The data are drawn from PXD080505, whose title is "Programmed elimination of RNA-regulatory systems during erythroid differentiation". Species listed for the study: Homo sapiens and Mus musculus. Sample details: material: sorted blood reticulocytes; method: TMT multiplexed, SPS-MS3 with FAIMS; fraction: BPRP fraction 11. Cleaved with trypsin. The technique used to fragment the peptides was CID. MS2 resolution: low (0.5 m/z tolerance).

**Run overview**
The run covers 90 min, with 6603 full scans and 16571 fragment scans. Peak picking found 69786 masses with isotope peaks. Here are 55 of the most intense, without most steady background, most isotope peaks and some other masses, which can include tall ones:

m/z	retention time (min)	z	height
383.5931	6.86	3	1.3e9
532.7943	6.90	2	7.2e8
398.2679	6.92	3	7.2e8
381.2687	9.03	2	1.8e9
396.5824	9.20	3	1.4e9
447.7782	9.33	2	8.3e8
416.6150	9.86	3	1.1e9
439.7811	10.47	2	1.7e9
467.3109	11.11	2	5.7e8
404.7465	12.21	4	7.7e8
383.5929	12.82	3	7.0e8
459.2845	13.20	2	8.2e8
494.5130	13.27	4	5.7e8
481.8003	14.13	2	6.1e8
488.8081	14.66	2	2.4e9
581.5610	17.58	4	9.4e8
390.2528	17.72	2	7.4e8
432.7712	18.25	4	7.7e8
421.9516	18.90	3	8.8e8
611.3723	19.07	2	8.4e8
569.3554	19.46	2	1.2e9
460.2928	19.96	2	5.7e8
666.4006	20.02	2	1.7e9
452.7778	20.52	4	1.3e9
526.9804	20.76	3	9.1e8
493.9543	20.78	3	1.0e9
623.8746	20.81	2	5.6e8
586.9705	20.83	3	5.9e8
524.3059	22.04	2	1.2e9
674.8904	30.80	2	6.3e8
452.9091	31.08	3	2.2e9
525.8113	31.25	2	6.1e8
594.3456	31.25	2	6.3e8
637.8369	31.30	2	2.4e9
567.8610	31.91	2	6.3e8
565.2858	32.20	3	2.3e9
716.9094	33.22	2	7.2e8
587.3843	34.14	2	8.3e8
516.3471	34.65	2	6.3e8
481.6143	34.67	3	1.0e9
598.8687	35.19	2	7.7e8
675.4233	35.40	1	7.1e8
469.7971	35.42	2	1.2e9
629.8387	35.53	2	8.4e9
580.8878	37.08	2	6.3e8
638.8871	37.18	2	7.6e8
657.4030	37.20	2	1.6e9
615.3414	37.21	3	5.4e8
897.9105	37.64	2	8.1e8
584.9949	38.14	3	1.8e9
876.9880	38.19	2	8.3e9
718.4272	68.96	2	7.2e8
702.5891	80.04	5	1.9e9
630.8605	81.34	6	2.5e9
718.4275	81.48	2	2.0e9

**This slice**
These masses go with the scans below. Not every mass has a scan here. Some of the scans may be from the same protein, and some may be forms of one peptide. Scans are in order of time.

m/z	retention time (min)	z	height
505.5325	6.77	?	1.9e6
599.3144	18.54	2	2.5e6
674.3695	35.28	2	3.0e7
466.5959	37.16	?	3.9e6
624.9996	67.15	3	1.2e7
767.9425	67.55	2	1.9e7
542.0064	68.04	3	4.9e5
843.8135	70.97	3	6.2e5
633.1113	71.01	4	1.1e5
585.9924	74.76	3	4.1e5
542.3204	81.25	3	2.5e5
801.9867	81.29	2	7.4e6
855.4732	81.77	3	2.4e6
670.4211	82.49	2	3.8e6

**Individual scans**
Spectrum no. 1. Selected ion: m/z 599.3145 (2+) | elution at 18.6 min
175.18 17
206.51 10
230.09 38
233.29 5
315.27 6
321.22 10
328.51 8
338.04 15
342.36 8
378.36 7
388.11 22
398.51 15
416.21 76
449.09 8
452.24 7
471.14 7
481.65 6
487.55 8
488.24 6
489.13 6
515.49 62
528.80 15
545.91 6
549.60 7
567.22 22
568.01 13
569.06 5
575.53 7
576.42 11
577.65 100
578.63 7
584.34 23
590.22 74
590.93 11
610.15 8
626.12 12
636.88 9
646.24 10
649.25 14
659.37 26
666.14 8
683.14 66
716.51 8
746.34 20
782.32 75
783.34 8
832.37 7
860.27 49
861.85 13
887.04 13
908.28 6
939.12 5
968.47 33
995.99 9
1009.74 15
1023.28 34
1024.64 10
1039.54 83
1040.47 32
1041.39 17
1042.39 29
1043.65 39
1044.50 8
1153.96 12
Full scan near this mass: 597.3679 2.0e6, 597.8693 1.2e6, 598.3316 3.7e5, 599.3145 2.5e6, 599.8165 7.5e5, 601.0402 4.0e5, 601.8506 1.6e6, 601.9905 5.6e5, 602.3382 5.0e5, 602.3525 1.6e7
Candidate sequences: {"(tmt)-WVGSSNYR": "firm"}
Source protein: Isoform 2 of CLIP-associating protein 2 (Clasp2, Q8BRT1-5) (or a close relative)
Fragment matches: 175.18 -> y1, 338.04 -> y2, 342.36 -> y6^2, 388.11 -> a1, 416.21 -> b1, 452.24 -> y3, 515.49 -> b2, 590.22 -> prec-18^2, 626.12 -> y5, 659.37 -> b4, 666.14 -> y6-17, 683.14 -> y6, 746.34 -> b5, 782.32 -> y7, 783.34 -> y7 iso1, 832.37 -> a6, 860.27 -> b6, 1023.28 -> b7

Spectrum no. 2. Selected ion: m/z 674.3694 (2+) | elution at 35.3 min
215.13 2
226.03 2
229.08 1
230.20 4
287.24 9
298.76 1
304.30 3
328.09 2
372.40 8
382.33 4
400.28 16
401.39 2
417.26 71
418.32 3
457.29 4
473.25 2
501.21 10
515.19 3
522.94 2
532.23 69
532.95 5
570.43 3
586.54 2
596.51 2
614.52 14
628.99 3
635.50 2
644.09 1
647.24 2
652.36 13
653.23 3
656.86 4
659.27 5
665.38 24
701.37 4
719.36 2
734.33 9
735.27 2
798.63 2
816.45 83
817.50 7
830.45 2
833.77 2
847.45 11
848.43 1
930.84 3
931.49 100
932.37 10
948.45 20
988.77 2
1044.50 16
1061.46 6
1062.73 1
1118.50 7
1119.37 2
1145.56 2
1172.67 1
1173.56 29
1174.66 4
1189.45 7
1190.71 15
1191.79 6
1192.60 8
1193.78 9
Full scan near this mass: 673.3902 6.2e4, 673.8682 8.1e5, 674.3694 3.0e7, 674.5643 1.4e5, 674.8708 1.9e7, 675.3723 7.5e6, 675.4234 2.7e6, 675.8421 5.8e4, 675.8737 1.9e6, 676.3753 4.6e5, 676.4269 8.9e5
Candidate sequences: {"(tmt)-GLTLSDDLER": "firm"}
Source protein: Eukaryotic translation initiation factor 5 (Eif5, P59325)
Fragment matches: 287.24 -> b1, 304.30 -> y2, 372.40 -> a2, 382.33 -> b2-18, 400.28 -> b2, 401.39 -> b2 iso1, 417.26 -> y3, 418.32 -> y3 iso1, 473.25 -> a3, 501.21 -> b3, 515.19 -> y4-17, 532.23 -> y4, 596.51 -> b4-18, 614.52 -> b4, 665.38 -> prec-18^2, 701.37 -> b5, 734.33 -> y6, 735.27 -> y6 iso1, 816.45 -> b6, 817.50 -> b6 iso1, 847.45 -> y7, 848.43 -> y7 iso1, 931.49 -> b7, 932.37 -> b7 iso1, 948.45 -> y8, 1044.50 -> b8 or y9-17, 1061.46 -> y9, 1173.56 -> b9, 1174.66 -> b9 iso1

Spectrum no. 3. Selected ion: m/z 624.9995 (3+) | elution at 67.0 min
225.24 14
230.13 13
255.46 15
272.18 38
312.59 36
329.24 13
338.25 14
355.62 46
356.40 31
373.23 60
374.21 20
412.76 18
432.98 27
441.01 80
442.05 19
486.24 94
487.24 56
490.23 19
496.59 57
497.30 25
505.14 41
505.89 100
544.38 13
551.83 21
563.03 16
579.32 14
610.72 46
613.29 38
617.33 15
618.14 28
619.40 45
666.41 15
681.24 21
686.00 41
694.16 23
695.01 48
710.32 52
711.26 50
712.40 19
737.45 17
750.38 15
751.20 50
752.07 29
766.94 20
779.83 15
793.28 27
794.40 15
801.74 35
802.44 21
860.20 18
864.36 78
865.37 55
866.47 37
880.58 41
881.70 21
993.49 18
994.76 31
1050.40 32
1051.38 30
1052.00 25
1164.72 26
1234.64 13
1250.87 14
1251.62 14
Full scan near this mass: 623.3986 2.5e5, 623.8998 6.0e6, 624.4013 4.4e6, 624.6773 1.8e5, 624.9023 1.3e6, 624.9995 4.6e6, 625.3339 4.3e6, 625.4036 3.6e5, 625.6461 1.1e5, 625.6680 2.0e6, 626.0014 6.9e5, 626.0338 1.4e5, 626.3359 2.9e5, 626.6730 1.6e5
Candidate sequences: {"(tmt)-IFQMDEGLSHITPR": "firm"}
Source protein: Ubiquitin carboxyl-terminal hydrolase 4 (Usp4, P35123)
Fragment matches: 272.18 -> y2, 355.62 -> y6^2, 373.23 -> y3, 374.21 -> y3 iso1, 441.01 -> y8^2, 486.24 -> y4, 490.23 -> b2, 505.14 -> y9^2, 563.03 -> y10^2, 618.14 -> b3, 694.16 -> b10^2, 710.32 -> y6, 751.20 -> b11^2, 801.74 -> b12^2, 864.36 -> b5, 865.37 -> b5 iso1, 880.58 -> y8, 881.70 -> y8 iso1, 993.49 -> b6, 1050.40 -> b7

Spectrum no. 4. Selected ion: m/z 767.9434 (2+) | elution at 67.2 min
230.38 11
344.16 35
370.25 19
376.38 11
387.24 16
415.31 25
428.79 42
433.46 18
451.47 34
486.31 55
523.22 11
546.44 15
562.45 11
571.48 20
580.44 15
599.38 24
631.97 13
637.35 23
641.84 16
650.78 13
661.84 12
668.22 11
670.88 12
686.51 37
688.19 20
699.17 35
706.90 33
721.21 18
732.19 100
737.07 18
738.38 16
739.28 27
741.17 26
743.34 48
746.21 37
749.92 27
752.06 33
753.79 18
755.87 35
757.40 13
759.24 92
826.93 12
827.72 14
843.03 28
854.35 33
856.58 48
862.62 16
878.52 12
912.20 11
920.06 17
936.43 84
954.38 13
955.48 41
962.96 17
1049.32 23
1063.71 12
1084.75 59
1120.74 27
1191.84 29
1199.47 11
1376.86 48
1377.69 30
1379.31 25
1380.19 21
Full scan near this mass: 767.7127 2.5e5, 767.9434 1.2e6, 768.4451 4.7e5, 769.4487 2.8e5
Candidate sequences: {"(tmt)-NAALSAVVEIYR": "firm"}
Source protein: Isoform 2 of CLIP-associating protein 2 (Clasp2, Q8BRT1-5) (or a close relative)
Fragment matches: 344.16 -> b1, 387.24 -> a2, 415.31 -> b2, 433.46 -> y3-18, 451.47 -> y3, 486.31 -> b3, 562.45 -> y4-18, 571.48 -> a4, 580.44 -> y4, 599.38 -> b4, 686.51 -> b5, 757.40 -> b6, 759.24 -> prec-18^2, 856.58 -> b7, 936.43 -> y8, 955.48 -> b8, 1084.75 -> b9, 1120.74 -> y10, 1191.84 -> y11

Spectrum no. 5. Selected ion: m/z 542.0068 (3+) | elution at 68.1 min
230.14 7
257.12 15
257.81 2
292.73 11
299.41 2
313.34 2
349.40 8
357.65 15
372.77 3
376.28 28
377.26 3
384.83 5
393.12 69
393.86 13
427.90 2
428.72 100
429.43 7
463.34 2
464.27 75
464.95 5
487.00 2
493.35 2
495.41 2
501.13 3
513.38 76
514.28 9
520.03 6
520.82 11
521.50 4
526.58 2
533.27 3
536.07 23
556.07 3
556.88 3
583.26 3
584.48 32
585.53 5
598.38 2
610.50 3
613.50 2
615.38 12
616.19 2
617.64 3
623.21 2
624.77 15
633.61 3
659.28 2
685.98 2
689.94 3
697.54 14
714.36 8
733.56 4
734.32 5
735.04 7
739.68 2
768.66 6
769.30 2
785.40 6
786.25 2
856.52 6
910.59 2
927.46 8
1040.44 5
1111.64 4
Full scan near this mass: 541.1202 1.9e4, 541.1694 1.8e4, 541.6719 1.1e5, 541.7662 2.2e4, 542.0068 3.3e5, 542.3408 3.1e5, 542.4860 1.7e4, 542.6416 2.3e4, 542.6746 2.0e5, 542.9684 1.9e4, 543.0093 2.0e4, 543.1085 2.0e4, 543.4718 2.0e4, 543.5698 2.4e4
Candidate sequences: {"(tmt)-LAVASVTEILK(tmt) with a sodium ion in place of a proton (+21.982 Da); the site is not settled": "tentative"}
Source protein: DnaJ homolog subfamily C member 13 (DNAJC13, O75165, Homo sapiens), if the peptide is right
Fragment matches: 257.12 -> b3^2, 292.73 -> b4^2 or y3-18^2, 376.28 -> y1, 377.26 -> y1 iso1, 495.41 -> b3-18, 513.38 -> b3, 514.28 -> b3 iso1, 520.82 -> y7^2, 536.07 -> prec-18^3, 584.48 -> b4 or y3-18, 624.77 -> b10^2, 1111.64 -> y8

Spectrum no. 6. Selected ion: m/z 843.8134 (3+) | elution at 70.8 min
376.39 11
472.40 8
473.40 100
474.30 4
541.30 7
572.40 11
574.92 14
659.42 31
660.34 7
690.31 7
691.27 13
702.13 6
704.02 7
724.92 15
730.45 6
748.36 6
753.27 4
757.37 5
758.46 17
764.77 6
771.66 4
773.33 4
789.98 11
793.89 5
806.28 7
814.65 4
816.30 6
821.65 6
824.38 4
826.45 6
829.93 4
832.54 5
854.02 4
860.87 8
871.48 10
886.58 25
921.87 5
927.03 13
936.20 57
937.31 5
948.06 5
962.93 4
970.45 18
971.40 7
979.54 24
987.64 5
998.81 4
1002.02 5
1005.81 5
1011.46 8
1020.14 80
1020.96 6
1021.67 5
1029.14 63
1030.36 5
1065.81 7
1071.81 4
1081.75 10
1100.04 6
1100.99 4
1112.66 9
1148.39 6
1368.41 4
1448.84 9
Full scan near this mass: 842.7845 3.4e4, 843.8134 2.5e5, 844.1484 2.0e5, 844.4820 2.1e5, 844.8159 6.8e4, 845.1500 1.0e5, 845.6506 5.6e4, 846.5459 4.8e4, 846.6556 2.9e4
Candidate sequences: {"SRPSSASSGAVLYGQPLLVSVPK(tmt)": "firm"}
Source protein: Ubiquitin carboxyl-terminal hydrolase 4 (Usp4, P35123)
Fragment matches: 376.39 -> y1, 473.40 -> y2, 474.30 -> y2 iso1, 572.40 -> y3, 659.42 -> y4, 660.34 -> y4 iso1, 724.92 -> b15^2, 758.46 -> y5, 773.33 -> b16^2, 829.93 -> b17^2, 871.48 -> y6 or b10-17, 886.58 -> b18^2, 927.03 -> b19-18^2, 936.20 -> b19^2, 970.45 -> b20-18^2 or b11-17, 979.54 -> b20^2, 987.64 -> b11, 1020.14 -> b21-18^2, 1029.14 -> b21^2, 1081.75 -> y8, 1448.84 -> b15

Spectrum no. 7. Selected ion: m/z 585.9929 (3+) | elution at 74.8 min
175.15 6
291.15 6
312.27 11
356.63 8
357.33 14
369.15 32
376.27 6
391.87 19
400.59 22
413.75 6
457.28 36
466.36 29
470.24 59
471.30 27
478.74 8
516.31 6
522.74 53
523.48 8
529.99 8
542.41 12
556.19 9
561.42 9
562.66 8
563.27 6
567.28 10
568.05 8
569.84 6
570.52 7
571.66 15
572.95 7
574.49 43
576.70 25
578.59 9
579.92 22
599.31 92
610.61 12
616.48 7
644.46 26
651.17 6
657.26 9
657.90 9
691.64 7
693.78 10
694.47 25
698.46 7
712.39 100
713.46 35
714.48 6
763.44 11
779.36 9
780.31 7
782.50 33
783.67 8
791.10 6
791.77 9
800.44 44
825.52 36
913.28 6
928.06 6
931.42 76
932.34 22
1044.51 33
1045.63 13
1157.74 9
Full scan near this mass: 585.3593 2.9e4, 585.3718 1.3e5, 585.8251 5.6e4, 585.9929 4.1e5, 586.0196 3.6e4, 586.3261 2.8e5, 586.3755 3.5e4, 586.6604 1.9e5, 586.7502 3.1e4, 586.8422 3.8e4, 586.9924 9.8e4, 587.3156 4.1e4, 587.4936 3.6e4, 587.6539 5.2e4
Candidate sequences: {"(tmt)-LQLESMLLETGHR": "firm"}
Source protein: Cyclin-dependent kinase 2-interacting protein (Cinp, Q9D0V8)
Fragment matches: 175.15 -> y1, 312.27 -> y2, 356.63 -> y6^2, 369.15 -> y3, 457.28 -> b6-18^2, 466.36 -> b6^2, 470.24 -> y4, 478.74 -> y8^2, 522.74 -> b7^2 or y9^2, 567.28 -> b3-17, 570.52 -> b8-18^2, 599.31 -> y5, 694.47 -> b10^2, 698.46 -> y12-18^2, 712.39 -> y6, 782.50 -> b5-18 or b12-18^2, 791.77 -> b12^2, 800.44 -> b5, 825.52 -> y7, 931.42 -> b6, 932.34 -> b6 iso1, 1044.51 -> b7, 1045.63 -> b7 iso1, 1157.74 -> b8

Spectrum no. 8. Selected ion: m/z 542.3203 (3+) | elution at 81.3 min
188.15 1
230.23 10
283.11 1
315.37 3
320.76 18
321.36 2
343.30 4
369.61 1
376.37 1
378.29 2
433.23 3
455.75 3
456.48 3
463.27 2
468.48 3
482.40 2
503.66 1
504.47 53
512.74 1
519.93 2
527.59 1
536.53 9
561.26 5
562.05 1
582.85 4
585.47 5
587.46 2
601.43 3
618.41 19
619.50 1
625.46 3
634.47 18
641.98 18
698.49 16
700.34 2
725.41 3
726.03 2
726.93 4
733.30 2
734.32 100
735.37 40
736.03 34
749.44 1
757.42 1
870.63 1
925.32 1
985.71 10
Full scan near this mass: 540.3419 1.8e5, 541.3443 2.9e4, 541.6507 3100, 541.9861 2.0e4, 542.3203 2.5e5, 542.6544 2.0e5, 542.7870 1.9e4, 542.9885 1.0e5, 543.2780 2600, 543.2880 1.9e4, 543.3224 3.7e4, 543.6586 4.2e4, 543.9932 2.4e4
Candidate sequences: {"(tmt)-LLMLGLDNAGK(tmt) and a sodium ion in place of a proton (+21.982 Da), position not fixed by the fragments": "good"}
Source protein: ADP-ribosylation factor-like protein 2 (Arl2, Q9D0J4)
Fragment matches: 315.37 -> a1, 343.30 -> b1, 433.23 -> y2, 456.48 -> b2, 463.27 -> y7^2, 504.47 -> y3 or b7^2, 519.93 -> y8^2, 536.53 -> prec-18^3, 561.26 -> b8^2, 585.47 -> y9^2, 587.46 -> b3, 601.43 -> y4-17, 618.41 -> y4, 619.50 -> y4 iso1, 625.46 -> b10^2, 641.98 -> y10^2, 700.34 -> b4, 870.63 -> b6

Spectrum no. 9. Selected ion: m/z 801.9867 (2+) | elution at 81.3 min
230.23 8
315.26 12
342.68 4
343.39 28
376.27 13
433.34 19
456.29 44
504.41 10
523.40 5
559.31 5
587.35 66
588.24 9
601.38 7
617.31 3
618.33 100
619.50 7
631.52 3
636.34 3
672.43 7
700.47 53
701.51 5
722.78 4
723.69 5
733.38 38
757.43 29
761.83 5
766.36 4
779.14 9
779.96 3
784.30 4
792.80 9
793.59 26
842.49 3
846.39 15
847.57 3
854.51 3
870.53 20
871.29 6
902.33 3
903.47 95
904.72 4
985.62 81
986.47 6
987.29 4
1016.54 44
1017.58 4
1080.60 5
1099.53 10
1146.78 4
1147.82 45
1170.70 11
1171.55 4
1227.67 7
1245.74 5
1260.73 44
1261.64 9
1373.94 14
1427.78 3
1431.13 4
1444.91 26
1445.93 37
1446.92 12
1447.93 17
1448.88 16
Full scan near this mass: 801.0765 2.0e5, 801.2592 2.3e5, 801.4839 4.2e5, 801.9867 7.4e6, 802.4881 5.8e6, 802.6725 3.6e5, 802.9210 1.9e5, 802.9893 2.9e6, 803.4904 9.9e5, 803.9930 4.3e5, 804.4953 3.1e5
Compared with scan 8, the neutral mass is about 21.98 Da lighter. The peaks in common include that scan's b1, b2, b3, b4, b6, y2 and y4.
Candidate sequences: {"(tmt)-LLMLGLDNAGK(tmt)": "firm"}
Source protein: ADP-ribosylation factor-like protein 2 (Arl2, Q9D0J4)
Fragment matches: 315.26 -> a1, 343.39 -> b1, 376.27 -> y1, 433.34 -> y2, 456.29 -> b2, 504.41 -> y3, 559.31 -> a3, 587.35 -> b3, 588.24 -> b3 iso1, 601.38 -> y4-17, 618.33 -> y4, 619.50 -> y4 iso1, 672.43 -> a4, 700.47 -> b4, 701.51 -> b4 iso1, 733.38 -> y5, 757.43 -> b5, 792.80 -> prec-18^2, 842.49 -> a6, 846.39 -> y6, 847.57 -> y6 iso1, 870.53 -> b6, 903.47 -> y7, 985.62 -> b7, 986.47 -> b7 iso1, 1016.54 -> y8, 1017.58 -> y8 iso1, 1099.53 -> b8, 1147.82 -> y9, 1170.70 -> b9, 1171.55 -> b9 iso1, 1227.67 -> b10, 1260.73 -> y10, 1261.64 -> y10 iso1

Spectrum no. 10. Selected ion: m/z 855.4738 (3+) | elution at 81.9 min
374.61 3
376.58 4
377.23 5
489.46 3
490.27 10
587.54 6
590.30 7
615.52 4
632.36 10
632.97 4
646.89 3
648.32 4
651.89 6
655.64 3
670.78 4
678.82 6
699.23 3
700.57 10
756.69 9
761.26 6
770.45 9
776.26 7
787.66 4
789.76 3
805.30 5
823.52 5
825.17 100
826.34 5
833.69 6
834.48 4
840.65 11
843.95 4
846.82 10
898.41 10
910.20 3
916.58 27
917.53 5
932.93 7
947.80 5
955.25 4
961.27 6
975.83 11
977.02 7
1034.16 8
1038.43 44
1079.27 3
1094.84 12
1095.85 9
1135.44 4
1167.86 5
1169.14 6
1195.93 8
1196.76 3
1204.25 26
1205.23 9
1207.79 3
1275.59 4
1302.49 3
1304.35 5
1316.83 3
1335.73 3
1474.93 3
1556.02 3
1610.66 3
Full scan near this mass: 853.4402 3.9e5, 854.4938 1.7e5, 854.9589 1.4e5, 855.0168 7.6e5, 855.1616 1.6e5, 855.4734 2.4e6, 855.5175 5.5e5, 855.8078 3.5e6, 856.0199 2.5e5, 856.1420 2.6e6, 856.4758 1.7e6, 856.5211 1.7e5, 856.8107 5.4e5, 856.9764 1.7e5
Candidate sequences: {"(tmt)-FIPLSEPAPVPPIPNEQQLAR and a sodium ion in place of a proton (+21.982 Da), position not fixed by the fragments": "good"}
Source protein: COP9 signalosome complex subunit 8 (Cops8, Q8VBV7)
Fragment matches: 377.23 -> b1, 489.46 -> y8^2, 490.27 -> b2, 587.54 -> b3, 615.52 -> y5, 632.36 -> b10-18^2 or b10-17^2, 700.57 -> b4, 787.66 -> b5, 825.17 -> y15^2, 898.41 -> b6-18, 916.58 -> b6, 917.53 -> b6 iso1, 932.93 -> y17^2, 975.83 -> b16^2, 1038.43 -> y19^2, 1094.84 -> y20^2 or b18-18^2, 1195.93 -> b20^2, 1474.93 -> b12

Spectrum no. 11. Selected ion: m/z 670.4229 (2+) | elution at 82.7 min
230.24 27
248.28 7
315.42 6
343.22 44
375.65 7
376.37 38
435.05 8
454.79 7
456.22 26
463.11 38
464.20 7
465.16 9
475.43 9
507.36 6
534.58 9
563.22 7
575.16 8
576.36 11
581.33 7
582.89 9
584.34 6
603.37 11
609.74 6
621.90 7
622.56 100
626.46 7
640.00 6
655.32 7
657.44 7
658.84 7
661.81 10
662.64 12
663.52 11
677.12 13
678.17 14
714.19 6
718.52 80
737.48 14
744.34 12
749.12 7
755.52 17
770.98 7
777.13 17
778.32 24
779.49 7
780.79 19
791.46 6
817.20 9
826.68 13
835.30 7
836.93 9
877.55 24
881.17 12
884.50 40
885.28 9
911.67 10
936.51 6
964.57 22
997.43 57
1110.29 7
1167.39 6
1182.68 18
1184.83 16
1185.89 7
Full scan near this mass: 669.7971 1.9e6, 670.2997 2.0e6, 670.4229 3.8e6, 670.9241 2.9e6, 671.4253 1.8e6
Candidate sequences: {"(tmt)-ILFDFVK(tmt)": "firm"}
Source protein: Eukaryotic translation initiation factor 5 (Eif5, P59325)
Fragment matches: 315.42 -> a1, 343.22 -> b1, 376.37 -> y1, 456.22 -> b2, 475.43 -> y2, 603.37 -> b3, 622.56 -> y3, 718.52 -> b4, 737.48 -> y4, 884.50 -> y5, 936.51 -> a6, 964.57 -> b6, 997.43 -> y6

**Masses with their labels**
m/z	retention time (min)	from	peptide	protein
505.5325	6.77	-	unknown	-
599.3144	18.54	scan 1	(tmt)-WVGSSNYR	Clasp2 (or a close relative)
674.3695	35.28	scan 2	(tmt)-GLTLSDDLER	Eif5
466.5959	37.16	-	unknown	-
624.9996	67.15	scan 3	(tmt)-IFQMDEGLSHITPR	Usp4
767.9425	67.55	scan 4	(tmt)-NAALSAVVEIYR	Clasp2 (or a close relative)
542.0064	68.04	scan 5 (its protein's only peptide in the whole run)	(tmt)-LAVASVTEILK(tmt) + a sodium ion in place of a proton (+21.982 Da) (site open) (uncertain)	DNAJC13, if the peptide is right (rests on one peptide)
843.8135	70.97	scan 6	SRPSSASSGAVLYGQPLLVSVPK(tmt)	Usp4
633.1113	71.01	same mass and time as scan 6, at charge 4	SRPSSASSGAVLYGQPLLVSVPK(tmt)	Usp4
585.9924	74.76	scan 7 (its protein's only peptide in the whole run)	(tmt)-LQLESMLLETGHR	Cinp (rests on one peptide)
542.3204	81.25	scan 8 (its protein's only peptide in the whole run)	(tmt)-LLMLGLDNAGK(tmt) + a sodium ion in place of a proton (+21.982 Da) (site open)	Arl2 (rests on one peptide)
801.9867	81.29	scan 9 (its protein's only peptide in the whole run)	(tmt)-LLMLGLDNAGK(tmt)	Arl2 (rests on one peptide)
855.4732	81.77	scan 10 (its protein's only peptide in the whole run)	(tmt)-FIPLSEPAPVPPIPNEQQLAR plus a sodium ion in place of a proton (+21.982 Da), site not determined	Cops8 (rests on one peptide)
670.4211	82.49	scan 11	(tmt)-ILFDFVK(tmt)	Eif5

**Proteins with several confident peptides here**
- Scans 1 and 4: 2 peptides of Isoform 2 of CLIP-associating protein 2 (Clasp2, Q8BRT1-5). These scans cover residues 58-65 and 185-196 of its 600 residues. Each could also come from a close relative.
- Scans 2 and 11: 2 peptides of Eukaryotic translation initiation factor 5 (Eif5, P59325). These scans cover residues 223-232 and 240-246 of its 429 residues.
- Scans 3 and 6: 2 peptides of Ubiquitin carboxyl-terminal hydrolase 4 (Usp4, P35123). These scans cover residues 546-559 and 589-611 of its 962 residues.